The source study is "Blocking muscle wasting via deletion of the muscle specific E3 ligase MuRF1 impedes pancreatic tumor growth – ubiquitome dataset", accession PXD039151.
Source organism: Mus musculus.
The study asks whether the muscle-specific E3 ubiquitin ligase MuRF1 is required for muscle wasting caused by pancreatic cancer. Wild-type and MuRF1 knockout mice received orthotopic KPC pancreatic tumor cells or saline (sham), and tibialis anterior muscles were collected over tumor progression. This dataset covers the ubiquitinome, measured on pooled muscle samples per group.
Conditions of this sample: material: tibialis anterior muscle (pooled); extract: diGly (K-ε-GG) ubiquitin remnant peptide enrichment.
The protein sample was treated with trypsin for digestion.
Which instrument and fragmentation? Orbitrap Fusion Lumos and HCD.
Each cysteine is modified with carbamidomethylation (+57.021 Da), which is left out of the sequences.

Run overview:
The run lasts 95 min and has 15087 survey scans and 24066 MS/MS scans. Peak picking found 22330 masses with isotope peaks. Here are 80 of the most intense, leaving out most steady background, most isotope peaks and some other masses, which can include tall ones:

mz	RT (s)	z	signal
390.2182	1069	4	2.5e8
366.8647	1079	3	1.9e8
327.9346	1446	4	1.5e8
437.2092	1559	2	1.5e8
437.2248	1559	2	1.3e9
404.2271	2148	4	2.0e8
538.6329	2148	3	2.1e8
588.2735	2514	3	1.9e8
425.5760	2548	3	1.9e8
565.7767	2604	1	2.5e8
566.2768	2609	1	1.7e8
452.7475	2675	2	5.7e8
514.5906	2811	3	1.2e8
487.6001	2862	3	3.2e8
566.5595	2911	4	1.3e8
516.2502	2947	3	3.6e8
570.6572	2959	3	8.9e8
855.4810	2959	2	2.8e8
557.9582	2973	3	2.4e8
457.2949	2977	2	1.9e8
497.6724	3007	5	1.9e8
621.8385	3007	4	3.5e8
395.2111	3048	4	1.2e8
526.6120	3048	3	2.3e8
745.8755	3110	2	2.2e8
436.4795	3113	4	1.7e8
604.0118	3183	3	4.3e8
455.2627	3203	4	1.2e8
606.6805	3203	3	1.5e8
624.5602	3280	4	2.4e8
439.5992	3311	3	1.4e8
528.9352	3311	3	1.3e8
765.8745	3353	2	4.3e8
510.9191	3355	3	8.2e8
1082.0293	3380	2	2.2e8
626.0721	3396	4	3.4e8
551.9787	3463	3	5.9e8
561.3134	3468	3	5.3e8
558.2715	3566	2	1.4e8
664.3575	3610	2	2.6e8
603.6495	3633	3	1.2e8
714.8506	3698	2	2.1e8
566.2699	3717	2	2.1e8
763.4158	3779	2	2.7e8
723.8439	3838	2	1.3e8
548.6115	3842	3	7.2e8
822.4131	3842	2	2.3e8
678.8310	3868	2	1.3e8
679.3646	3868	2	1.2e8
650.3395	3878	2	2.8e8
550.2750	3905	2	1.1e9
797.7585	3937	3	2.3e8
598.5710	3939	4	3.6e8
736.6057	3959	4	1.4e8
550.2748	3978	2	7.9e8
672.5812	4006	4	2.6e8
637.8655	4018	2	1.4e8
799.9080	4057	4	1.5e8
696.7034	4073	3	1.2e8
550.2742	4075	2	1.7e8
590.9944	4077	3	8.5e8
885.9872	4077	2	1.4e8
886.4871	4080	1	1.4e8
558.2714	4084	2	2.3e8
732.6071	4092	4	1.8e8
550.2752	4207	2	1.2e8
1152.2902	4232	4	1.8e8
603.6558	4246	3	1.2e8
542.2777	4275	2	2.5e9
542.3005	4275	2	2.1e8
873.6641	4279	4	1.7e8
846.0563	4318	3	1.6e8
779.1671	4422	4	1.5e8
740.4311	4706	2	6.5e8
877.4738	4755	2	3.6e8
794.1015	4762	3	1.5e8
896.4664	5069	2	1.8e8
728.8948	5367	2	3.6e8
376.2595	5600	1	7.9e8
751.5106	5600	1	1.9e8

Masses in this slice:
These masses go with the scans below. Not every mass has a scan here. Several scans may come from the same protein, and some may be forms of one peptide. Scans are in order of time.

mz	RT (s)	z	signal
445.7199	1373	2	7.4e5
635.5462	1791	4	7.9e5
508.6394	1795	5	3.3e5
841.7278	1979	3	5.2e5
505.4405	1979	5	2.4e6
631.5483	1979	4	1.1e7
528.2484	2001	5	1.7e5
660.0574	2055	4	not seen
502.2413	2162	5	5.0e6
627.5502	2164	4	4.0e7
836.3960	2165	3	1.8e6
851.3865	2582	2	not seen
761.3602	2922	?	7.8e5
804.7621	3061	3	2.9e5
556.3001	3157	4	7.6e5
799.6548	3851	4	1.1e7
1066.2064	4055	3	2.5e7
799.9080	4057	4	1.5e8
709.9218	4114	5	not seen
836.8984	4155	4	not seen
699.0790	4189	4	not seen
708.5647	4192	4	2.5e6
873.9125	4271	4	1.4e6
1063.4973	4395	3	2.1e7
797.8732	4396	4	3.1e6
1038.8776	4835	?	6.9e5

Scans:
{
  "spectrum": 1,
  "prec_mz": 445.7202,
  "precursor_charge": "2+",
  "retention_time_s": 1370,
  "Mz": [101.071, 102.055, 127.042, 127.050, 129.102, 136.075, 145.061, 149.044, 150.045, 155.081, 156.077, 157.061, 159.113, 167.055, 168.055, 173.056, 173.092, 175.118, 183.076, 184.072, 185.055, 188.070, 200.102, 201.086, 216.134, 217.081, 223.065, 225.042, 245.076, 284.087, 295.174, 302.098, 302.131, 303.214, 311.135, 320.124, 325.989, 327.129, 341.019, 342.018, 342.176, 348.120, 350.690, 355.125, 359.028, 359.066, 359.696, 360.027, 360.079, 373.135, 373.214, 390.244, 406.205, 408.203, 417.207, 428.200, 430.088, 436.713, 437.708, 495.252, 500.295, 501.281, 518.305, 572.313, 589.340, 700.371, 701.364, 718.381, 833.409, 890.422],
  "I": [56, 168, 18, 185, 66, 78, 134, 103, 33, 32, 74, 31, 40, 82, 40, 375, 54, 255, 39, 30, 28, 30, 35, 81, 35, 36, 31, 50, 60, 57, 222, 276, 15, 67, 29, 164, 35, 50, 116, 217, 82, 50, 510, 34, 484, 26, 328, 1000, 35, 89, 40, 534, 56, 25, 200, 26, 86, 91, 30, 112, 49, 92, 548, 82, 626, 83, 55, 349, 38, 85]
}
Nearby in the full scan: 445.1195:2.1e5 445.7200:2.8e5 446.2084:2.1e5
What each peak is: 101.071 (imm. Q) | 102.055 (imm. E) | 145.061 (a2+) | 173.056 (b2+) | 173.092 (int(EA-CO)) | 175.118 (y1+) | 183.076 (int(EA-H2O)) | 200.102 (int(AQ)) | 201.086 (int(EA)) | 216.134 (int(SK)) | 217.081 (int(DE-CO)) | 245.076 (int(DE)) | 284.087 (b3-H2O+) | 295.174 (y5++) | 302.098 (b3+) | 303.214 (y2+) | 350.690 (y6-H2O++) | 355.125 (b4-H2O+) | 359.696 (y6++) | 373.135 (b4+) | 373.214 (y3-NH3+) | 390.244 (y3+) | 408.203 (y7-H2O++) | 417.207 (y7++) | 436.713 (precursor-H2O++) | 500.295 (y4-H2O+) | 501.281 (y4-NH3+) | 518.305 (y4+) | 572.313 (y5-NH3+) | 589.340 (y5+) | 700.371 (y6-H2O+) | 701.364 (y6-NH3+) | 718.381 (y6+) | 833.409 (y7+)
Assignment: GDEAQSKR
Chance of being right: 99%
Source protein: Actin, alpha skeletal muscle (Acta1, P68134) (or a close relative)

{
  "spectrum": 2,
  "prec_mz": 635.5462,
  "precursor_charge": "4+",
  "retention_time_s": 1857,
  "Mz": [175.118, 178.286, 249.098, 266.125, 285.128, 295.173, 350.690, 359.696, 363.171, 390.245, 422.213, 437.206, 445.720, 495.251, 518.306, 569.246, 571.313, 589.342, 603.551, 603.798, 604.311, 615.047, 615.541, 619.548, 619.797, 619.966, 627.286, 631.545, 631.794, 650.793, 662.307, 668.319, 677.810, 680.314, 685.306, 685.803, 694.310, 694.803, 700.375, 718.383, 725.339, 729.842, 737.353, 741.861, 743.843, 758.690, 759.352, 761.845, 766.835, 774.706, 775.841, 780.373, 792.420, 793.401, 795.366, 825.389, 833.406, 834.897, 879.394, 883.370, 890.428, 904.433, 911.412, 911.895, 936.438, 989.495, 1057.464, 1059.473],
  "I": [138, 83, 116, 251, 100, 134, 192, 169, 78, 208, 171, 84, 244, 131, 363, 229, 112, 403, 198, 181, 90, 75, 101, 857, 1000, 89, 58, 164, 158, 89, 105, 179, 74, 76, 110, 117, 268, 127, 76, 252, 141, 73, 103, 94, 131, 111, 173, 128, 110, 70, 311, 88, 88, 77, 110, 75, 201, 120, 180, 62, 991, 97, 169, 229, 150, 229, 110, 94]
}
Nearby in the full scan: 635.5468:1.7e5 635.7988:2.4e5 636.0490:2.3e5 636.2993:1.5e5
Compared with scan 1, this peptide measures about 1648.73 Da heavier. Recurring here: that scan's y1+, y3+, y4+, y5+, y5++, y6+, y6++ and y7+.
What each peak is: 175.118 (y1+) | 249.098 (b2-NH3+) | 266.125 (b2+) | 285.128 (b5++) | 295.173 (y5++) | 350.690 (y6-H2O++) | 359.696 (y6++) | 363.171 (b7++) | 390.245 (y3+) | 422.213 (b4+) | 437.206 (y8-NH3++) | 445.720 (y8++) | 495.251 (y9++) | 518.306 (y4+) | 569.246 (b5+) | 589.342 (y5+) | 619.548 (precursor-CH4SO++++) | 619.797 (precursor-CH4SO++++ isotope) | 650.793 (b12++) | 668.319 (b6+) | 677.810 (y12++) | 685.306 (b13-H2O++) | 685.803 (b13-NH3++) | 694.310 (b13++) | 700.375 (y6-H2O+) | 718.383 (y6+) | 725.339 (b7+) | 741.861 (y13++) | 758.690 (y21+++) | 766.835 (b14-H2O++) | 775.841 (b14++) | 825.389 (b15++) | 833.406 (y7+) | 890.428 (y8+) | 904.433 (y17-CH4SO++) | 911.412 (b17++) | 936.438 (y17++) | 989.495 (y9+) | 1057.464 (b10+) | 1059.473 (y19++)
Assignment: HQGVM[Oxidation]VGM[Oxidation]GQKDSYVGDEAQSKR
Chance of being right: 99%
Source protein: Actin, alpha skeletal muscle (Acta1, P68134) (or a close relative)

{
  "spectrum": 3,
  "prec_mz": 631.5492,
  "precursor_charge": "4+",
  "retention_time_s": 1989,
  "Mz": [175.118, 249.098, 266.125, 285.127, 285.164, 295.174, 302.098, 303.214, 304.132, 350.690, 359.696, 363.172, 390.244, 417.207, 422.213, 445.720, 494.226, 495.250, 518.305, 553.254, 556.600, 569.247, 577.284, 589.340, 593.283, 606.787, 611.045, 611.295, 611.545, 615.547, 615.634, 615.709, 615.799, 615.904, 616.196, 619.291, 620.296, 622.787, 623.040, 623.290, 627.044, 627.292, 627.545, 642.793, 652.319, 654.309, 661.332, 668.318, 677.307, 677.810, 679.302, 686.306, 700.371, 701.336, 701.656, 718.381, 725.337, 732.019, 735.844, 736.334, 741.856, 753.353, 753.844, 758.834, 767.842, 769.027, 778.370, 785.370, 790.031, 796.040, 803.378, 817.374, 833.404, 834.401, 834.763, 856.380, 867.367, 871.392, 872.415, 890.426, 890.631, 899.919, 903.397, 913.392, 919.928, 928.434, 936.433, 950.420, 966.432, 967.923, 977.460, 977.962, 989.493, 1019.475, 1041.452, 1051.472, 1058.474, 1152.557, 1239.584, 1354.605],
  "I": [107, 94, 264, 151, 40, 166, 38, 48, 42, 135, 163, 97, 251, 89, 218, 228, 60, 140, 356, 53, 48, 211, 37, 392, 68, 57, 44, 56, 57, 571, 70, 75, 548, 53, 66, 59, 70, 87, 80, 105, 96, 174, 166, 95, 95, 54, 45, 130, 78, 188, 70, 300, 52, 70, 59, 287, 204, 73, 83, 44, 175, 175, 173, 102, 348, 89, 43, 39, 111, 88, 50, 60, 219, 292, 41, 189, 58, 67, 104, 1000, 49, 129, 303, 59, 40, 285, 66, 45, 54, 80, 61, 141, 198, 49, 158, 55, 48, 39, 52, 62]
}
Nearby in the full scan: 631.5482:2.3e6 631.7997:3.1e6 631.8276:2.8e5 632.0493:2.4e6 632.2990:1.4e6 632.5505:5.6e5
Compared with scan 2, the neutral mass is about 15.99 Da lighter. The peaks in common include scan 2's y6++, y7+, y8+, y8++, y9+, y9++, y12++ and y13++. Shifted by that mass, divided by the ion's charge: that scan's b12++ to 642.793, b13++ to 686.306, b14++ to 767.842, b17++ to 903.397, y17++ to 928.434.
What each peak is: 175.118 (y1+) | 249.098 (b2-NH3+) | 266.125 (b2+) | 285.127 (b5++) | 295.174 (y5++) | 302.098 (int(GDE)) | 303.214 (y2+) | 304.132 (int(GVM[Oxidation])) | 350.690 (y6-H2O++) | 359.696 (y6++) | 363.172 (b7++) | 390.244 (y3+) | 417.207 (y7++) | 422.213 (b4+) | 445.720 (y8++) | 494.226 (int(KDSY)) | 495.250 (y9++) | 518.305 (y4+) | 556.600 (y15+++) | 569.247 (b5+) | 589.340 (y5+) | 611.295 (y11-H2O++) | 615.547 (precursor-CH4SO++++) | 615.799 (precursor-CH4SO++++ isotope) | 619.291 (y17+++) | 620.296 (y11++) | 627.044 (precursor-H2O++++) | 627.292 (precursor-NH3++++) | 627.545 (precursor-NH3++++ isotope) | 642.793 (b12++) | 652.319 (y18+++) | 668.318 (b6+) | 677.307 (b13-H2O++) | 677.810 (y12++) | 686.306 (b13++) | 700.371 (y6-H2O+) | 701.336 (y19+++) | 718.381 (y6+) | 725.337 (b7+) | 741.856 (y13++) | 753.353 (y21+++) | 758.834 (b14-H2O++) | 767.842 (b14++) | 796.040 (y22+++) | 817.374 (b15++) | 833.404 (y7+) | 834.401 (y15++) | 856.380 (b8+) | 872.415 (y8-H2O+) | 890.426 (y8+) | 899.919 (y16++) | 903.397 (b17++) | 913.392 (b9+) | 919.928 (y17-NH3++) | 928.434 (y17++) | 967.923 (b18++) | 977.460 (b10-CH4SO+) | 977.962 (y18++) | 989.493 (y9+) | 1019.475 (y19-CH4SO++) | 1041.452 (b10+) | 1051.472 (y19++) | 1058.474 (b20-H2O++) | 1152.557 (y10+) | 1239.584 (y11+) | 1354.605 (y12+)
Assignment: HQGVM[Oxidation]VGMGQKDSYVGDEAQSKR
Chance of being right: 99%
Source protein: Actin, alpha skeletal muscle (Acta1, P68134) (or a close relative)

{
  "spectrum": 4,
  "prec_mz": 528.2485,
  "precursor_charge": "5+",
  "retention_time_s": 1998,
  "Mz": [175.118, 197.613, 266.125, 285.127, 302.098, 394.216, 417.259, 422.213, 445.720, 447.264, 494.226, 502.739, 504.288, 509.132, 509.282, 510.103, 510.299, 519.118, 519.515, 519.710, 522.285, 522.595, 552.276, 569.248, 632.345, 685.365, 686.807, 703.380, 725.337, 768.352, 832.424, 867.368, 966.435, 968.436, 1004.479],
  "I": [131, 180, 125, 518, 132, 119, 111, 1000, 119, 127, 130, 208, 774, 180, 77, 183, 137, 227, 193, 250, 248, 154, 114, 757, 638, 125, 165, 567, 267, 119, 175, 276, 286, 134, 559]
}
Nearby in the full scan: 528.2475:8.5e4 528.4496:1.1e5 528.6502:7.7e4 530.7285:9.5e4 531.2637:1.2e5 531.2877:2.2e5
Against scan 2, the neutral mass is about 98.05 Da heavier. The peaks in common include scan 2's b2+, b4+, b5+, b5++, b7+ and y1+.
What each peak is: 175.118 (y1+) | 266.125 (b2+) | 285.127 (b5++) | 302.098 (int(GDE)) | 394.216 (a4+) | 417.259 (y2+) | 422.213 (b4+) | 494.226 (y8-NH3++) | 502.739 (y8++) | 504.288 (y3+) | 552.276 (y9++) | 569.248 (b5+) | 632.345 (y4+) | 685.365 (y5-H2O+) | 703.380 (y5+) | 725.337 (b7+) | 832.424 (y6+) | 1004.479 (y8+)
Assignment: HQGVM[Oxidation]VGMGQKDSYVGDEAQSK[GG]R
Chance of being right: 99%
Source protein: Actin, alpha skeletal muscle (Acta1, P68134) (or a close relative)

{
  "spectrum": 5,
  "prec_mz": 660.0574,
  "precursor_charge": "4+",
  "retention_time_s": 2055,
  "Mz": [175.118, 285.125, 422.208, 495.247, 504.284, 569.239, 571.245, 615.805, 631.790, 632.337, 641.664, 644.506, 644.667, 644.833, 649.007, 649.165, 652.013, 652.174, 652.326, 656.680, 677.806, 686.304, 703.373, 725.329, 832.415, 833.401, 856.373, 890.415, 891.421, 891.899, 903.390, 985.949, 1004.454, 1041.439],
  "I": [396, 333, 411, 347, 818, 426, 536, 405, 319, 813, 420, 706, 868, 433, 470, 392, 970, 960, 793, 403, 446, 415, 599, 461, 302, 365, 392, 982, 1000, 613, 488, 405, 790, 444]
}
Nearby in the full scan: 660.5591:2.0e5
Same neutral mass as scan 4, in a different charge state. Shared peaks include scan 4's b5+, b5++, b7+, y1+, y3+, y4+, y5+ and y6+.
What each peak is: 175.118 (y1+) | 285.125 (b5++) | 422.208 (b4+) | 504.284 (y3+) | 569.239 (b5+) | 632.337 (y4+) | 686.304 (b13++) | 703.373 (y5+) | 725.329 (b7+) | 832.415 (y6+) | 856.373 (b8+) | 891.421 (y15++) | 903.390 (b17++) | 1004.454 (y8+) | 1041.439 (b10+)
Assignment: HQGVM[Oxidation]VGMGQKDSYVGDEAQSK[GG]R
Chance of being right: 90%
Source protein: Actin, alpha skeletal muscle (Acta1, P68134) (or a close relative)

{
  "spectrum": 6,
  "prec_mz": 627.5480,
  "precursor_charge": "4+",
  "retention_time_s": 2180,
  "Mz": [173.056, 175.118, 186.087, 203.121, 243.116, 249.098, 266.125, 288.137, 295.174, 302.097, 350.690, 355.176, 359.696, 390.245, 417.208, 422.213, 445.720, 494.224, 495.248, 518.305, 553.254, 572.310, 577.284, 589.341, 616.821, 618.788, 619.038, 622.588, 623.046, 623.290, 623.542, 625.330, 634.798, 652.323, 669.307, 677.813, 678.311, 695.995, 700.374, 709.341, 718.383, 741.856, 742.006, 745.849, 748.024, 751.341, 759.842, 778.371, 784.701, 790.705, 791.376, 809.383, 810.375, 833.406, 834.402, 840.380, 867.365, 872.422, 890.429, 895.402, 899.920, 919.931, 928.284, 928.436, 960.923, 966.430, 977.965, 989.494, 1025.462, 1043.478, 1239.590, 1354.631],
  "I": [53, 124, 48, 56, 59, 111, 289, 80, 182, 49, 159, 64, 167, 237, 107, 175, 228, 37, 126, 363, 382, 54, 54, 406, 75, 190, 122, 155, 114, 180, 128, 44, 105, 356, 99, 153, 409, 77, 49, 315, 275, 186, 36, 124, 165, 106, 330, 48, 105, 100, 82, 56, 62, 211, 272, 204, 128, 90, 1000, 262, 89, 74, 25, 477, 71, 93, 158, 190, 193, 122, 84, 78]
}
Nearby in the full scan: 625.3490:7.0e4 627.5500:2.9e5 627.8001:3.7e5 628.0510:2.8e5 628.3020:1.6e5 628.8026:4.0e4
Against scan 3, the neutral mass is about 16.00 Da lighter. Shared peaks include scan 3's y11+, y12+, y12++, y13++, y15++, y16++, y17++ and y18++. Shifted by that mass, divided by the ion's charge: that scan's b5+ to 553.254, b6+ to 652.323, b7+ to 709.341, b7++ to 355.176, b8+ to 840.380.
What each peak is: 173.056 (int(GD)) | 175.118 (y1+) | 186.087 (int(QG)) | 249.098 (b2-NH3+) | 266.125 (b2+) | 288.137 (int(GVM)) | 295.174 (y5++) | 302.097 (int(GDE)) | 350.690 (y6-H2O++) | 355.176 (b7++) | 359.696 (y6++) | 390.245 (y3+) | 417.208 (y7++) | 422.213 (b4+) | 445.720 (y8++) | 494.224 (int(KDSY)) | 495.248 (y9++) | 518.305 (y4+) | 553.254 (b5+) | 572.310 (y5-NH3+) | 577.284 (b11++) | 589.341 (y5+) | 623.046 (precursor-H2O++++) | 623.290 (precursor-NH3++++) | 623.542 (precursor-NH3++++ isotope) | 634.798 (b12++) | 652.323 (b6+) | 669.307 (b13-H2O++) | 677.813 (y12++) | 678.311 (b13++) | 695.995 (y19+++) | 700.374 (y6-H2O+) | 709.341 (b7+) | 718.383 (y6+) | 741.856 (y13++) | 748.024 (y21+++) | 751.341 (b14-NH3++) | 759.842 (b14++) | 790.705 (y22+++) | 809.383 (b15++) | 833.406 (y7+) | 834.402 (y15++) | 840.380 (b8+) | 872.422 (y8-H2O+) | 890.429 (y8+) | 895.402 (b17++) | 899.920 (y16++) | 919.931 (y17-NH3++) | 928.436 (y17++) | 977.965 (y18++) | 989.494 (y9+) | 1025.462 (b10+) | 1043.478 (y19++) | 1239.590 (y11+) | 1354.631 (y12+)
Assignment: HQGVMVGMGQKDSYVGDEAQSKR
Chance of being right: 99%
Source protein: Actin, alpha skeletal muscle (Acta1, P68134) (or a close relative)

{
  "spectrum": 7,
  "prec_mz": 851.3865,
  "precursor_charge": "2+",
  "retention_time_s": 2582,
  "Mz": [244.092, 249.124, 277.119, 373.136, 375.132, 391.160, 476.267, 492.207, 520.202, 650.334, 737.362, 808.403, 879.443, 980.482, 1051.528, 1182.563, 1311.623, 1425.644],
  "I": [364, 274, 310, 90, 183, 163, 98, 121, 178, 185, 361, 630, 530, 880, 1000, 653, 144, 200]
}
What each peak is: 244.092 (int(EN)) | 249.124 (a2+) | 277.119 (b2+) | 373.136 (int(ENE)) | 375.132 (int(NEM)) | 391.160 (b3+) | 476.267 (y4+) | 492.207 (a4+) | 520.202 (b4+) | 650.334 (y6+) | 737.362 (y7+) | 808.403 (y8+) | 879.443 (y9+) | 980.482 (y10+) | 1051.528 (y11+) | 1182.563 (y12+) | 1311.623 (y13+) | 1425.644 (y14+)
Assignment: FENEMATAASSSSLEK
Chance of being right: 99%
Source protein: Actin, alpha skeletal muscle (Acta1, P68134) (or a close relative)

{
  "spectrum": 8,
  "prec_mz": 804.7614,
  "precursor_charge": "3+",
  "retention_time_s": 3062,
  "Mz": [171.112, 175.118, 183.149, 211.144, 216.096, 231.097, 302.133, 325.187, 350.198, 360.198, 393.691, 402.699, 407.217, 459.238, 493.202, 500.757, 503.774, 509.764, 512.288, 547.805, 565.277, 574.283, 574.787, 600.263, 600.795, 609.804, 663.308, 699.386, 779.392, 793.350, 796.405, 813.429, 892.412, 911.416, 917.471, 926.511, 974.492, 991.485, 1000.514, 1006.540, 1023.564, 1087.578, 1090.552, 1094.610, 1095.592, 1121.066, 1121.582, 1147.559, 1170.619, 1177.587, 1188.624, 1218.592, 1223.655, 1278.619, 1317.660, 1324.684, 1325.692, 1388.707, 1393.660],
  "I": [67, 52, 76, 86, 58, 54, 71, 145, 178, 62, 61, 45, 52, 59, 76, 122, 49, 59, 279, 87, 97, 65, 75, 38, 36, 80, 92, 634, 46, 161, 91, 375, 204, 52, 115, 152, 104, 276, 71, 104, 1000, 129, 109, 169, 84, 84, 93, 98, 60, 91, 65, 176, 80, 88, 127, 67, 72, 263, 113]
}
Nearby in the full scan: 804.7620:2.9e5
What each peak is: 171.112 (b2+) | 175.118 (y1+) | 183.149 (int(PL-CO)) | 211.144 (int(PL)) | 231.097 (int(TE)) | 302.133 (int(TEA)) | 325.187 (int(PLN)) | 350.198 (y5++) | 360.198 (y3+) | 407.217 (y6++) | 493.202 (int(PEEH)) | 503.774 (y8-NH3++) | 512.288 (y8++) | 547.805 (y9++) | 663.308 (b6+) | 699.386 (y5+) | 796.405 (y6-NH3+) | 813.429 (y6+) | 926.511 (y7+) | 974.492 (b9+) | 1006.540 (y8-NH3+) | 1023.564 (y8+) | 1087.578 (b10+) | 1094.610 (y9+) | 1121.066 (y19++) | 1170.619 (b11-H2O+) | 1188.624 (b11+) | 1223.655 (y10+) | 1317.660 (b12+) | 1324.684 (y11+) | 1325.692 (y11+ isotope) | 1388.707 (b13+)
Assignment: VAPEEHPTLLTEAPLNPK[GG]ANR selected as M+1
Chance of being right: 99%
Source protein: Actin, alpha skeletal muscle (Acta1, P68134) (or a close relative)

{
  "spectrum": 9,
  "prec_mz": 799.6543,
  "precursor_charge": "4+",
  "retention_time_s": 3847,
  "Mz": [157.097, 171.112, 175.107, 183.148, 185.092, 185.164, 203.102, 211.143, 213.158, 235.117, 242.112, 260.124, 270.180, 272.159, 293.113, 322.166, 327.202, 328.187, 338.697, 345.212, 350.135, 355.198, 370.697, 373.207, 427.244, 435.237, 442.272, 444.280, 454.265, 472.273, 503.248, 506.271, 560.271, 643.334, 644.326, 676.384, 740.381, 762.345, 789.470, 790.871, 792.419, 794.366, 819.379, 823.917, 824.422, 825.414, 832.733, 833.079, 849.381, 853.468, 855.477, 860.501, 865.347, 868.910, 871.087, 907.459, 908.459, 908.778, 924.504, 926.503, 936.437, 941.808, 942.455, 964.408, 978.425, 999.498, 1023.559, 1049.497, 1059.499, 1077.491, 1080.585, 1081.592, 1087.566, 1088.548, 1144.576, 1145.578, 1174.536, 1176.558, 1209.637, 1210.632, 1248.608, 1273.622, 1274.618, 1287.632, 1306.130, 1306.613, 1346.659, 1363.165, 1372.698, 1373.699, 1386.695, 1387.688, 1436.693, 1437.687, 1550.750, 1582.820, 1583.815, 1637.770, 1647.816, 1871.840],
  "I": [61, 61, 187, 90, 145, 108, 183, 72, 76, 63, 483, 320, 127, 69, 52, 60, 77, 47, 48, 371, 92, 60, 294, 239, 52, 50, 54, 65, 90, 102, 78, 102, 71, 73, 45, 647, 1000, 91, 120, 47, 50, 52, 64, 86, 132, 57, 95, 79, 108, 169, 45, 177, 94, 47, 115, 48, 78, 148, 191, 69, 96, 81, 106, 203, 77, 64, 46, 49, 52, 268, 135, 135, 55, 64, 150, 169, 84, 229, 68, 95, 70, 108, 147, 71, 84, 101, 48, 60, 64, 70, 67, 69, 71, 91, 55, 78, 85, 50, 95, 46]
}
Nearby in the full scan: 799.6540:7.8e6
What each peak is: 157.097 (int(GV)) | 171.112 (int(GI)) | 175.107 (a2+) | 183.148 (int(PI-CO)) | 185.092 (b2-H2O+) | 185.164 (int(IV-CO)) | 203.102 (b2+) | 211.143 (int(PI)) | 213.158 (int(IV)) | 235.117 (int(PH)) | 242.112 (b3-H2O+) | 260.124 (b3+) | 270.180 (int(GIV)) | 272.159 (int(TGI)) | 293.113 (int(YE)) | 322.166 (y5++) | 328.187 (int(VLD)) | 338.697 (y6-CH4SO++) | 345.212 (a4+) | 350.135 (int(YEG)) | 355.198 (b4-H2O+) | 370.697 (y6++) | 373.207 (b4+) | 427.244 (y7++) | 435.237 (y3+) | 444.280 (a5+) | 454.265 (b5-H2O+) | 472.273 (b5+) | 503.248 (int(PIYE)) | 506.271 (y4+) | 560.271 (int(PIYEG)) | 643.334 (y5+) | 676.384 (y6-CH4SO+) | 740.381 (y6+) | 789.470 (y7-CH4SO+) | 823.917 (b17++) | 824.422 (b17++ isotope) | 832.733 (y23+++) | 853.468 (y7+) | 871.087 (y24+++) | 908.778 (y25+++) | 924.504 (y8+) | 941.808 (y26+++) | 1080.585 (y10-CH4SO+) | 1081.592 (y10-CH4SO+ isotope) | 1087.566 (y9+) | 1144.576 (y10+) | 1145.578 (y10+ isotope) | 1176.558 (y21++) | 1209.637 (y11-CH4SO+) | 1210.632 (y11-CH4SO+ isotope) | 1248.608 (y23++) | 1273.622 (y11+) | 1274.618 (y11+ isotope) | 1306.130 (y24++) | 1372.698 (y12-CH4SO+) | 1373.699 (y12-CH4SO+ isotope) | 1436.693 (y12+) | 1437.687 (y12+ isotope)
Assignment: TTGIVLDSGDGVTHN[Ammonia-loss]VPIYEGYALPHAIM[Oxidation]R
Chance of being right: 35%
Alternatives: something else 65%
Source protein: Actin, alpha skeletal muscle (Acta1, P68134) (or a close relative), if the peptide is right

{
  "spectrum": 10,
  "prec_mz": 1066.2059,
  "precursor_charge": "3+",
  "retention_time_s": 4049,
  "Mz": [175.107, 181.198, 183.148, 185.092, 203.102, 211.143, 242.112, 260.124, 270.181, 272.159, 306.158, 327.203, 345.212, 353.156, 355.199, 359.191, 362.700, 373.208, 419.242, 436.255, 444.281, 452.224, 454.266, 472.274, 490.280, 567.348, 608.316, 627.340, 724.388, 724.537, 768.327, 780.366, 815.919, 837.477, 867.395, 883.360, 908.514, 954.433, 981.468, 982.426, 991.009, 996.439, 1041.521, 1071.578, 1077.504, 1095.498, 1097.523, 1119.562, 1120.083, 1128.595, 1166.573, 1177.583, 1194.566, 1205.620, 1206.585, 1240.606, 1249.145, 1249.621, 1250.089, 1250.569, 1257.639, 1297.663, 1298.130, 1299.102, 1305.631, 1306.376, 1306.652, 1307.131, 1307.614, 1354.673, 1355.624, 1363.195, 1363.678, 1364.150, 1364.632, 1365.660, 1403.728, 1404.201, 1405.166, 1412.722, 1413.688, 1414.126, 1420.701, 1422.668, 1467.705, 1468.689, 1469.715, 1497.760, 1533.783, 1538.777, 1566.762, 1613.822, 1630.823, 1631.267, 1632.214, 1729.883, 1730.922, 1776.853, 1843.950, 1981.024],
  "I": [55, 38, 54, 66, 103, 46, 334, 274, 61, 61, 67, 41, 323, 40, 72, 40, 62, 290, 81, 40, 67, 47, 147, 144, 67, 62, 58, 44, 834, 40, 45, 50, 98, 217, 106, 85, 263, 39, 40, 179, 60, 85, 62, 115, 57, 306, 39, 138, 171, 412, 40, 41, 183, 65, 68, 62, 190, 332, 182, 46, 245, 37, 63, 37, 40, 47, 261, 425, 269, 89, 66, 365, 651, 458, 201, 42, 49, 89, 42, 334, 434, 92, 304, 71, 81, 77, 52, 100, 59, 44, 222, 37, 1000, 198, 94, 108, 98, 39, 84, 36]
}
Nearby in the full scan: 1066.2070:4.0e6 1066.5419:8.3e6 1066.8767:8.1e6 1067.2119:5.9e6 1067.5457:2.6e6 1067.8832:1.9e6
What each peak is: 175.107 (a2+) | 183.148 (int(PI-CO)) | 185.092 (b2-H2O+) | 203.102 (b2+) | 211.143 (int(PI)) | 242.112 (b3-H2O+) | 260.124 (b3+) | 270.181 (int(GIV)) | 272.159 (int(TGI)) | 306.158 (y2+) | 345.212 (a4+) | 353.156 (int(THN)) | 355.199 (b4-H2O+) | 362.700 (y6++) | 373.208 (b4+) | 419.242 (y3+) | 444.281 (a5+) | 452.224 (int(VTHN)) | 454.266 (b5-H2O+) | 472.274 (b5+) | 490.280 (y4+) | 567.348 (b6-H2O+) | 627.340 (y5+) | 724.388 (y6+) | 815.919 (y14++) | 837.477 (y7+) | 908.514 (y8+) | 991.009 (y17++) | 1041.521 (y18++) | 1071.578 (y9+) | 1119.562 (y20++) | 1128.595 (y10+) | 1205.620 (y22++) | 1240.606 (y11-NH3+) | 1257.639 (y11+) | 1298.130 (y24-NH3++) | 1354.673 (y25-NH3++) | 1404.201 (y26-NH3++) | 1412.722 (y26++) | 1420.701 (y12+) | 1467.705 (b15+) | 1497.760 (y28++) | 1533.783 (y13+) | 1538.777 (a16+) | 1566.762 (b16+) | 1613.822 (y14-NH3+) | 1630.823 (y14+) | 1729.883 (y15+) | 1843.950 (y16+) | 1981.024 (y17+)
Assignment: TTGIVLDSGDGVTHNVPIYEGYALPHAIMR
Chance of being right: 99%
Source protein: Actin, alpha skeletal muscle (Acta1, P68134) (or a close relative)

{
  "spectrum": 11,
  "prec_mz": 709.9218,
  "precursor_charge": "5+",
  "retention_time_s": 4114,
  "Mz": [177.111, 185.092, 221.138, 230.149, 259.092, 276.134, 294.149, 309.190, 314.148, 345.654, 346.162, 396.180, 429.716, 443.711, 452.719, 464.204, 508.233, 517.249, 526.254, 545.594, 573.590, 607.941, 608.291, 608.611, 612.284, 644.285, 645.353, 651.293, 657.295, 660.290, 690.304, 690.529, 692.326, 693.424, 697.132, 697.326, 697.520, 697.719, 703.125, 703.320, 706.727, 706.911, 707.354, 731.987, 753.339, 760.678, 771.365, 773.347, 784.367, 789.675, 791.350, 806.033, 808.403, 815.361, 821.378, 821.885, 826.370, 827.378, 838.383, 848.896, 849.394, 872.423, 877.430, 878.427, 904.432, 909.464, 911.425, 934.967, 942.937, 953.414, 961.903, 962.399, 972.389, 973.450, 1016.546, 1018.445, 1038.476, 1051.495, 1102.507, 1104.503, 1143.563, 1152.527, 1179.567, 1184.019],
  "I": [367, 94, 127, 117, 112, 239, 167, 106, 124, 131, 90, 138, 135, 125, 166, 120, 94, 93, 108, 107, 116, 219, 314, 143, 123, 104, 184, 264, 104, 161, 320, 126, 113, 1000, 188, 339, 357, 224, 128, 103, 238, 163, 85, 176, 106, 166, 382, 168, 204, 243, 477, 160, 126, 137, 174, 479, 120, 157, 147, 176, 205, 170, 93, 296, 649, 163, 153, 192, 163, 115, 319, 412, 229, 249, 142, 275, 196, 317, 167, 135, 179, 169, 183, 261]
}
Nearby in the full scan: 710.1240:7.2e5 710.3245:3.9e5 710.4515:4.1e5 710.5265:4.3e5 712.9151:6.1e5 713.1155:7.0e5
What each peak is: 230.149 (y2-CH4SO+) | 294.149 (y2+) | 345.654 (b5++) | 396.180 (b6++) | 443.711 (b7-H2O++) | 452.719 (b7++) | 464.204 (b3+) | 517.249 (b8-H2O++) | 526.254 (b8++) | 690.304 (b5+) | 771.365 (y6+) | 773.347 (b6-H2O+) | 784.367 (y14++) | 789.675 (y21+++) | 791.350 (b6+) | 815.361 (b21+++) | 872.423 (y7+) | 904.432 (b7+) | 909.464 (y8-CH4SO+) | 961.903 (y17++) | 962.399 (y17++ isotope) | 973.450 (y8+) | 1018.445 (y18++) | 1051.495 (b8+) | 1102.507 (y9+) | 1179.567 (b9+) | 1184.019 (y21++)
Assignment: FRCPETLFQPSFIGMESAGIHETTYNSIM[Oxidation]K + a calcium ion in place of two protons (+37.947 Da) (site open)
Chance of being right: 40%
Alternatives: something else 60%
Source protein: Actin, alpha skeletal muscle (Acta1, P68134) (or a close relative), if the peptide is right

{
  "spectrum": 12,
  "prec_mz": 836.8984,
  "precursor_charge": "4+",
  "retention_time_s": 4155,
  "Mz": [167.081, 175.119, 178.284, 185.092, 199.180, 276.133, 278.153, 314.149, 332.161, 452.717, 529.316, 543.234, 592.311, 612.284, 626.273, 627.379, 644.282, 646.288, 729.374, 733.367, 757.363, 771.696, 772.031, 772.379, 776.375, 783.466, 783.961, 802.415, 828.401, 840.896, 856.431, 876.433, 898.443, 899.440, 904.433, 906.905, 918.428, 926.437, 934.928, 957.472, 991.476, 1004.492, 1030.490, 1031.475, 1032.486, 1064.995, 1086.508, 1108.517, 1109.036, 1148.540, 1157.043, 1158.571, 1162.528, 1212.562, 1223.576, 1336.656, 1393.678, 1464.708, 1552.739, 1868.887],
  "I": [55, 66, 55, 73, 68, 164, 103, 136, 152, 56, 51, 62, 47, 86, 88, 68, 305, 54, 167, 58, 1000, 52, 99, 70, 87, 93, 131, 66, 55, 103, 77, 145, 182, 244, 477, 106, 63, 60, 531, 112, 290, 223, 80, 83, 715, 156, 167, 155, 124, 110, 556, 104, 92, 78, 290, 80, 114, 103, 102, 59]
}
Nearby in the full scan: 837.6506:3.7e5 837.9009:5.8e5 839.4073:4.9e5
What each peak is: 167.081 (int(PS-H2O)) | 185.092 (int(PS)) | 276.133 (int(FQ)) | 278.153 (y2+) | 314.149 (int(PSF-H2O)) | 332.161 (int(PSF)) | 452.717 (b7++) | 543.234 (b4+) | 592.311 (y5+) | 612.284 (y10++) | 626.273 (b5-H2O+) | 644.282 (b5+) | 729.374 (a6+) | 757.363 (b6+) | 771.696 (y21+++) | 772.031 (y21+++ isotope) | 776.375 (y14++) | 840.896 (y15++) | 856.431 (y7+) | 876.433 (a7+) | 904.433 (b7+) | 918.428 (b24+++) | 934.928 (y17++) | 957.472 (y8+) | 991.476 (y18++) | 1004.492 (a8+) | 1032.486 (b8+) | 1064.995 (y19++) | 1086.508 (y9+) | 1108.517 (y20++) | 1148.540 (y21-NH3++) | 1157.043 (y21++) | 1212.562 (y22-NH3++) | 1223.576 (y10+) | 1336.656 (y11+) | 1393.678 (y12+) | 1464.708 (y13+)
Assignment: RCPETLFQPSFIGMESAGIHETTYNSIMK
Chance of being right: 99%
Source protein: Actin, alpha skeletal muscle (Acta1, P68134) (or a close relative)

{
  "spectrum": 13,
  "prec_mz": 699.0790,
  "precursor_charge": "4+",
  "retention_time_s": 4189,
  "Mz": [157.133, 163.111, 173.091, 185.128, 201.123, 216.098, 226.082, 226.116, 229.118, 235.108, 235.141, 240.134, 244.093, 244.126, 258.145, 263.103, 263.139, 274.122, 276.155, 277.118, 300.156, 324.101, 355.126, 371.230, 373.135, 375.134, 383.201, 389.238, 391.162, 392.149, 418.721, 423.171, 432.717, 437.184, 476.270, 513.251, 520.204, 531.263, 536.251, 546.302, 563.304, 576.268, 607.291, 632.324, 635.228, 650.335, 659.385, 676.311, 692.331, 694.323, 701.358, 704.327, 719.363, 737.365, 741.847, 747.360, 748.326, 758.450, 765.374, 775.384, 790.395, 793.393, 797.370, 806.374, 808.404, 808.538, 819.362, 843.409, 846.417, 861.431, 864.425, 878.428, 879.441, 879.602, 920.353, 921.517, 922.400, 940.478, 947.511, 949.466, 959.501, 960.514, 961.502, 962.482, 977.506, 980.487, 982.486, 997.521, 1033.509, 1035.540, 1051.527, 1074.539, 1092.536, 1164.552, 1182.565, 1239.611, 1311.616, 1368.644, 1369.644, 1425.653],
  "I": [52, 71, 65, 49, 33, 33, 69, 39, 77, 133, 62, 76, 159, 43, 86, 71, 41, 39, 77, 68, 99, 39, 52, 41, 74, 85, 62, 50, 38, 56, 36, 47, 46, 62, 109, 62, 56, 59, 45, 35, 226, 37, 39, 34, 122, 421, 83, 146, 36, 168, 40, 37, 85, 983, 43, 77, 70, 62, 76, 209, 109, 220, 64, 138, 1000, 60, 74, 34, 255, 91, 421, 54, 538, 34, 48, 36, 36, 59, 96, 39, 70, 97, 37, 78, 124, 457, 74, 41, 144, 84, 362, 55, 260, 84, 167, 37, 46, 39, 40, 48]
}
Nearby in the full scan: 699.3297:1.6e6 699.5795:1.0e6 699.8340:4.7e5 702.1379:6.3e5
Against scan 7, the neutral mass is about 1091.53 Da heavier. Recurring here: scan 7's y7+, y8+, y9+, y10+, y11+, y12+, y13+ and y14+. Moved by the same mass: that scan's b2+ to 1368.644 (b11+ here).
What each peak is: 157.133 (int(AL-CO)) | 173.091 (int(AT)) | 185.128 (int(AL)) | 201.123 (int(SL)) | 216.098 (int(EN-CO)) | 226.082 (int(EN-H2O)) | 229.118 (int(LD)) | 235.108 (int(DF-CO)) | 240.134 (b2-H2O+) | 244.093 (int(EN)) | 258.145 (b2+) | 263.103 (int(DF)) | 263.139 (int(YV)) | 274.122 (int(LC)) | 276.155 (y2+) | 277.118 (int(FE)) | 300.156 (int(ALD)) | 324.101 (int(CY)) | 355.126 (int(ENE-H2O)) | 371.230 (b3+) | 373.135 (int(ENE)) | 375.134 (int(NEM)) | 389.238 (y3+) | 391.162 (int(FEN)) | 423.171 (int(CYV)) | 432.717 (b7++) | 437.184 (int(LCY)) | 476.270 (y4+) | 513.251 (b4-H2O+) | 520.204 (int(FENE)) | 531.263 (b4+) | 536.251 (int(LCYV)) | 563.304 (y5+) | 632.324 (y6-H2O+) | 650.335 (y6+) | 676.311 (b5-H2O+) | 694.323 (b5+) | 704.327 (y14-H2O++) | 719.363 (y7-H2O+) | 737.365 (y7+) | 741.847 (b12++) | 775.384 (b6-H2O+) | 790.395 (y8-H2O+) | 793.393 (b6+) | 797.370 (b13-H2O++) | 806.374 (b13++) | 808.404 (y8+) | 846.417 (b7-H2O+) | 861.431 (y9-H2O+) | 864.425 (b7+) | 879.441 (y9+) | 959.501 (b8-H2O+) | 962.482 (y10-H2O+) | 977.506 (b8+) | 980.487 (y10+) | 1033.509 (y11-H2O+) | 1051.527 (y11+) | 1074.539 (b9-H2O+) | 1092.536 (b9+) | 1164.552 (y12-H2O+) | 1182.565 (y12+) | 1239.611 (b10+) | 1311.616 (y13+) | 1368.644 (b11+) | 1369.644 (b11+ isotope) | 1425.653 (y14+)
Assignment: EKLCYVALDFENEMATAASSSSLEK
Chance of being right: 99%
Source protein: Actin, alpha skeletal muscle (Acta1, P68134) (or a close relative)

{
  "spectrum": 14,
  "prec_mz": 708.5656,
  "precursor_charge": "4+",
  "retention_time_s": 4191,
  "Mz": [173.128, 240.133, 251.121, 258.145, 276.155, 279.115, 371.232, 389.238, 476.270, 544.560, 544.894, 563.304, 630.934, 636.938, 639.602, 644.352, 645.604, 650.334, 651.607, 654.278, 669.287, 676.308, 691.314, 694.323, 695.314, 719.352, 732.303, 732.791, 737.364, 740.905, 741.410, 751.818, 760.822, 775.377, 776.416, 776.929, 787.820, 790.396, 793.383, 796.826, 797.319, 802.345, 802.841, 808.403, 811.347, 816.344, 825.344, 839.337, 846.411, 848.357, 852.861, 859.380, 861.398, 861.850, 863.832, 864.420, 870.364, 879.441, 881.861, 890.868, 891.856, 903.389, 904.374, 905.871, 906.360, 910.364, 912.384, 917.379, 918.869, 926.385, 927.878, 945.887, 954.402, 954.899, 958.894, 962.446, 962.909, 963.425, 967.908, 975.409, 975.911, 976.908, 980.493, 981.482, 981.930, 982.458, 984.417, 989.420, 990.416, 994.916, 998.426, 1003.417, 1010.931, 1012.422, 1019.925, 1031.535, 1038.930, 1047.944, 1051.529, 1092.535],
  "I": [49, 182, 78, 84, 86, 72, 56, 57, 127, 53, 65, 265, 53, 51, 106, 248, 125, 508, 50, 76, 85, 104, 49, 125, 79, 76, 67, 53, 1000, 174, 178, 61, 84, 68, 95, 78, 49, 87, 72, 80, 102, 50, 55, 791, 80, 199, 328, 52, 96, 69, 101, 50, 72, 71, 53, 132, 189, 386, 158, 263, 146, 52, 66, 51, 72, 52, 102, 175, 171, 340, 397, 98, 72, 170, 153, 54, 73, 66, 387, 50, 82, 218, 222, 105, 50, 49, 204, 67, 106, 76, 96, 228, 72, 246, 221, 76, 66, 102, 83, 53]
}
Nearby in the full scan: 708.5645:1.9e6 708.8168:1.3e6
Relative to scan 13, the neutral mass is about 37.95 Da heavier. The peaks in common include that scan's y4+, y5+, y6+, y7+, y8+, y9+, y10+ and y11+. Shifted by that mass, divided by the ion's charge: scan 13's b13++ to 825.344.
What each peak is: 240.133 (b2-H2O+) | 258.145 (b2+) | 276.155 (y2+) | 371.232 (b3+) | 389.238 (y3+) | 476.270 (y4+) | 563.304 (y5+) | 650.334 (y6+) | 676.308 (b5-H2O+) | 694.323 (b5+) | 719.352 (y7-H2O+) | 732.303 (y14++) | 737.364 (y7+) | 775.377 (b6-H2O+) | 787.820 (y15-H2O++) | 790.396 (y8-H2O+) | 793.383 (b6+) | 796.826 (y15++) | 808.403 (y8+) | 816.344 (b13-H2O++) | 825.344 (b13++) | 846.411 (b7-H2O+) | 861.850 (y16-NH3++) | 864.420 (b7+) | 870.364 (y16++) | 879.441 (y9+) | 881.861 (b14-H2O++) | 890.868 (b14++) | 917.379 (b15-H2O++) | 918.869 (y17-H2O++) | 926.385 (b15++) | 927.878 (y17++) | 967.908 (b16-H2O++) | 975.409 (y18-H2O++) | 975.911 (y18-NH3++) | 976.908 (b16++) | 980.493 (y10+) | 984.417 (y18++) | 1003.417 (b17-H2O++) | 1010.931 (y19-H2O++) | 1012.422 (b17++) | 1019.925 (y19++) | 1038.930 (b18-H2O++) | 1047.944 (b18++) | 1051.529 (y11+) | 1092.535 (b9+)
Assignment: EKLCYVALDFENEMATAASSSSLEK with a calcium ion in place of two protons (+37.947 Da) (unlocalised)
Chance of being right: 90%
Source protein: Actin, alpha skeletal muscle (Acta1, P68134) (or a close relative)

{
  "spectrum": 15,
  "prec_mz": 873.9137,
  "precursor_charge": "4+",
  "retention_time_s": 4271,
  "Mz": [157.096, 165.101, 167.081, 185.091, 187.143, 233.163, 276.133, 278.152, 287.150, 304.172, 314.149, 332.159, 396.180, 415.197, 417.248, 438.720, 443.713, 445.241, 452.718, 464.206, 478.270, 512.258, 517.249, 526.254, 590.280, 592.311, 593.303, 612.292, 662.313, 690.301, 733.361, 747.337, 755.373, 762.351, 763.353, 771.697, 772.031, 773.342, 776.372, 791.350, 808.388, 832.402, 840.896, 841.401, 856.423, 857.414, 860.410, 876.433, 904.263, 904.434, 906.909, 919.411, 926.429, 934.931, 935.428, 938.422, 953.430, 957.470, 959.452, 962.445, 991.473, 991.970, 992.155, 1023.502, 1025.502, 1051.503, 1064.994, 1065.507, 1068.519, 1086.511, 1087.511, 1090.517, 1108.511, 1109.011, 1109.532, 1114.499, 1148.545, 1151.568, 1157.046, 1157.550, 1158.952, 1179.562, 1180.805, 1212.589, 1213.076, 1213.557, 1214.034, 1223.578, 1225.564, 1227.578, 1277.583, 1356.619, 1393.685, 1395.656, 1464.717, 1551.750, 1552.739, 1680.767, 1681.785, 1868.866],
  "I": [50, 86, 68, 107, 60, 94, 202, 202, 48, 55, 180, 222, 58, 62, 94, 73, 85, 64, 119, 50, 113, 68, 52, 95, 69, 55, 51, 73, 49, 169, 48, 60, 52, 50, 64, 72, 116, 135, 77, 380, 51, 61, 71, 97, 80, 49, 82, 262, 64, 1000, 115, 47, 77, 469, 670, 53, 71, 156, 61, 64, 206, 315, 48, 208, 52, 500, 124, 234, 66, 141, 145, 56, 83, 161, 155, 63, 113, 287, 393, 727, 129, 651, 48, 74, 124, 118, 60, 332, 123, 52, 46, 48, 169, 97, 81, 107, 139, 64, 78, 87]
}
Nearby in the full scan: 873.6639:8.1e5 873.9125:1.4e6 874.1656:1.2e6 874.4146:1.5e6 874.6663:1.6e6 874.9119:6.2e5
What each peak is: 157.096 (int(PS-CO)) | 167.081 (int(PS-H2O)) | 185.091 (int(PS)) | 276.133 (int(FQ)) | 278.152 (y2+) | 287.150 (b2-NH3+) | 304.172 (b2+) | 314.149 (int(PSF-H2O)) | 332.159 (int(PSF)) | 396.180 (b6++) | 443.713 (b7-H2O++) | 445.241 (int(PSFI)) | 452.718 (b7++) | 464.206 (b3+) | 478.270 (y4+) | 517.249 (b8-H2O++) | 526.254 (b8++) | 590.280 (b9++) | 592.311 (y5+) | 612.292 (y10++) | 690.301 (b5+) | 747.337 (b12-NH3++) | 755.373 (y6+) | 763.353 (a6+) | 771.697 (y21+++) | 772.031 (y21+++ isotope) | 773.342 (b6-H2O+) | 776.372 (y14++) | 791.350 (b6+) | 832.402 (b14-NH3++) | 840.896 (y15++) | 841.401 (y15++ isotope) | 856.423 (y7+) | 876.433 (a7+) | 904.434 (b7+) | 926.429 (y17-NH3++) | 934.931 (y17++) | 935.428 (y17++ isotope) | 957.470 (y8+) | 962.445 (b16-NH3++) | 991.473 (y18++) | 991.970 (y18++ isotope) | 1023.502 (a8+) | 1051.503 (b8+) | 1064.994 (y19++) | 1068.519 (y9-H2O+) | 1086.511 (y9+) | 1087.511 (y9+ isotope) | 1108.511 (y20++) | 1109.011 (y20++ isotope) | 1148.545 (y21-NH3++) | 1151.568 (a9+) | 1157.046 (y21++) | 1157.550 (y21++ isotope) | 1179.562 (b9+) | 1223.578 (y10+) | 1393.685 (y12+) | 1464.717 (y13+) | 1551.750 (y14+) | 1680.767 (y15+) | 1868.866 (y17+)
Assignment: FRCPETLFQPSFIGMESAGIHETTYNSIMK selected as M+1
Chance of being right: 75%
Alternatives: something else 25%
Source protein: Actin, alpha skeletal muscle (Acta1, P68134) (or a close relative), if the peptide is right

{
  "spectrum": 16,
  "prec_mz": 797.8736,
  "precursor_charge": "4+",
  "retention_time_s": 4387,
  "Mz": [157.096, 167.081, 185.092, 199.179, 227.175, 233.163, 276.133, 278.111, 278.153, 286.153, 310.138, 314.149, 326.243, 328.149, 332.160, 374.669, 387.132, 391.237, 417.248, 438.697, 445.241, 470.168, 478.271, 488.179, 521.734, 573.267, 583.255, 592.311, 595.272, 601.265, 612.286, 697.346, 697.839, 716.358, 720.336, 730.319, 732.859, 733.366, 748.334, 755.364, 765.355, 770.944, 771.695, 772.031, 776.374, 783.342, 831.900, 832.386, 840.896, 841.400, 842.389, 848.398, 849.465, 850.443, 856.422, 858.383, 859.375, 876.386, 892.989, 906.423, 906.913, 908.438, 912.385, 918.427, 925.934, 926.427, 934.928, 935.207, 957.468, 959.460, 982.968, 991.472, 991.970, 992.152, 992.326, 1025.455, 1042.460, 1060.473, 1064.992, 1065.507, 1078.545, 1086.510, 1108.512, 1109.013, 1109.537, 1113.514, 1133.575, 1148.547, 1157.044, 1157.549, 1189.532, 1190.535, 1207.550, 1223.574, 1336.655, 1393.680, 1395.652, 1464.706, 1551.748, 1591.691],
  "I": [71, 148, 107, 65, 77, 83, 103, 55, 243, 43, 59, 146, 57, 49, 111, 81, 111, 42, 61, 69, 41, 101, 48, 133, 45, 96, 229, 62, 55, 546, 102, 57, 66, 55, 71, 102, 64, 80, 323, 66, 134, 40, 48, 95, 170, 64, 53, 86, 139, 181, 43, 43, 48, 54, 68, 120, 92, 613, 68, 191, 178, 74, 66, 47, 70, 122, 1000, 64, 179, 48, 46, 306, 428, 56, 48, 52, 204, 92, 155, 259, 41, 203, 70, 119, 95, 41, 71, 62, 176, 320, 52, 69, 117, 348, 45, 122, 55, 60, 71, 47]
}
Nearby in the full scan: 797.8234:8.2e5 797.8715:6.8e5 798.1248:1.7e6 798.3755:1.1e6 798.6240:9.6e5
Relative to scan 12, this peptide measures about 156.10 Da lighter. Recurring here: that scan's y14++, y15++, y17++, y18++, y19++, y20++, y21++ and y21+++. Moved by the same mass: that scan's b4+ to 387.132 (b3+ here), b5+ to 488.179 (b4+ here), b6+ to 601.265 (b5+ here), b7+ to 748.334 (b6+ here), b8+ to 876.386 (b7+ here).
What each peak is: 157.096 (int(PS-CO)) | 167.081 (int(PS-H2O)) | 185.092 (int(PS)) | 276.133 (int(FQ)) | 278.111 (int(YN)) | 278.153 (y2+) | 310.138 (int(PET-H2O)) | 314.149 (int(PSF-H2O)) | 328.149 (int(PET)) | 332.160 (int(PSF)) | 387.132 (b3+) | 391.237 (y3+) | 445.241 (int(PSFI)) | 470.168 (b4-H2O+) | 478.271 (y4+) | 488.179 (b4+) | 573.267 (a5+) | 583.255 (b5-H2O+) | 592.311 (y5+) | 601.265 (b5+) | 612.286 (y10++) | 697.346 (y12++) | 716.358 (int(PETLFQ)) | 720.336 (a6+) | 730.319 (b6-H2O+) | 732.859 (y13++) | 733.366 (y13++ isotope) | 748.334 (b6+) | 755.364 (y6+) | 771.695 (y21+++) | 772.031 (y21+++ isotope) | 776.374 (y14++) | 831.900 (y15-H2O++) | 832.386 (y15-NH3++) | 840.896 (y15++) | 841.400 (y15++ isotope) | 848.398 (a7+) | 856.422 (y7+) | 858.383 (b7-H2O+) | 859.375 (b7-NH3+) | 876.386 (b7+) | 906.423 (y16++) | 925.934 (y17-H2O++) | 926.427 (y17-NH3++) | 934.928 (y17++) | 957.468 (y8+) | 982.968 (y18-NH3++) | 991.472 (y18++) | 991.970 (y18++ isotope) | 1042.460 (b9-H2O+) | 1060.473 (b9+) | 1064.992 (y19++) | 1086.510 (y9+) | 1108.512 (y20++) | 1109.013 (y20++ isotope) | 1148.547 (y21-NH3++) | 1157.044 (y21++) | 1157.549 (y21++ isotope) | 1189.532 (b10-H2O+) | 1190.535 (b10-H2O+ isotope) | 1207.550 (b10+) | 1223.574 (y10+) | 1336.655 (y11+) | 1393.680 (y12+) | 1464.706 (y13+) | 1551.748 (y14+)
Assignment: CPETLFQPSFIGMESAGIHETTYNSIMK
Chance of being right: 98%
Source protein: Actin, alpha skeletal muscle (Acta1, P68134) (or a close relative)

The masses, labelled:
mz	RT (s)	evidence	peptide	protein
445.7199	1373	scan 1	GDEAQSKR	Acta1 (or a close relative)
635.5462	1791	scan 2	HQGVM[Oxidation]VGM[Oxidation]GQKDSYVGDEAQSKR	Acta1 (or a close relative)
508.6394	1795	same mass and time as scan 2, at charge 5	HQGVM[Oxidation]VGM[Oxidation]GQKDSYVGDEAQSKR	Acta1 (or a close relative)
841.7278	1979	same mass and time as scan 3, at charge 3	HQGVM[Oxidation]VGMGQKDSYVGDEAQSKR	Acta1 (or a close relative)
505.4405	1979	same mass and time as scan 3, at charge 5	HQGVM[Oxidation]VGMGQKDSYVGDEAQSKR	Acta1 (or a close relative)
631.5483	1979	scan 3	HQGVM[Oxidation]VGMGQKDSYVGDEAQSKR	Acta1 (or a close relative)
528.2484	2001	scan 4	HQGVM[Oxidation]VGMGQKDSYVGDEAQSK[GG]R	Acta1 (or a close relative)
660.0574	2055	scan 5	HQGVM[Oxidation]VGMGQKDSYVGDEAQSK[GG]R	Acta1 (or a close relative)
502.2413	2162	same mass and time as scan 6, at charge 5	HQGVMVGMGQKDSYVGDEAQSKR	Acta1 (or a close relative)
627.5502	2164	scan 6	HQGVMVGMGQKDSYVGDEAQSKR	Acta1 (or a close relative)
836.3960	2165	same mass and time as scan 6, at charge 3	HQGVMVGMGQKDSYVGDEAQSKR	Acta1 (or a close relative)
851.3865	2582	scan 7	FENEMATAASSSSLEK	Acta1 (or a close relative)
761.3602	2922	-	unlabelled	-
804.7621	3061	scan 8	VAPEEHPTLLTEAPLNPK[GG]ANR selected as M+1	Acta1 (or a close relative)
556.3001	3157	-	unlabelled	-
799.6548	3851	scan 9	TTGIVLDSGDGVTHN[Ammonia-loss]VPIYEGYALPHAIM[Oxidation]R (only a guess)	Acta1 (or a close relative), if the peptide is right
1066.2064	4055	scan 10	TTGIVLDSGDGVTHNVPIYEGYALPHAIMR	Acta1 (or a close relative)
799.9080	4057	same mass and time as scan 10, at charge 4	TTGIVLDSGDGVTHNVPIYEGYALPHAIMR	Acta1 (or a close relative)
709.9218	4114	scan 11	FRCPETLFQPSFIGMESAGIHETTYNSIM[Oxidation]K + a calcium ion in place of two protons (+37.947 Da) (site open) (only a guess)	Acta1 (or a close relative), if the peptide is right
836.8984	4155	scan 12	RCPETLFQPSFIGMESAGIHETTYNSIMK	Acta1 (or a close relative)
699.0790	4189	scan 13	EKLCYVALDFENEMATAASSSSLEK	Acta1 (or a close relative)
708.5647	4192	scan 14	EKLCYVALDFENEMATAASSSSLEK plus a calcium ion in place of two protons (+37.947 Da), site not determined	Acta1 (or a close relative)
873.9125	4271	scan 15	FRCPETLFQPSFIGMESAGIHETTYNSIMK selected as M+1 (uncertain)	Acta1 (or a close relative), if the peptide is right
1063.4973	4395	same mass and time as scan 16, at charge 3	CPETLFQPSFIGMESAGIHETTYNSIMK	Acta1 (or a close relative)
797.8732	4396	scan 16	CPETLFQPSFIGMESAGIHETTYNSIMK	Acta1 (or a close relative)
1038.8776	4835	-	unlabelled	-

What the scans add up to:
- Scans 1, 2, 3, 4, 5, 6, 7, 8, 10, 12, 13, 14 and 16: 8 peptides of Actin, alpha skeletal muscle (Acta1, P68134). These scans cover residues 42-64, 98-118, 150-179, 216-240 and 258-286 of its 377 residues. Each could also come from a close relative. Scans 9, 11 and 15 may belong here too.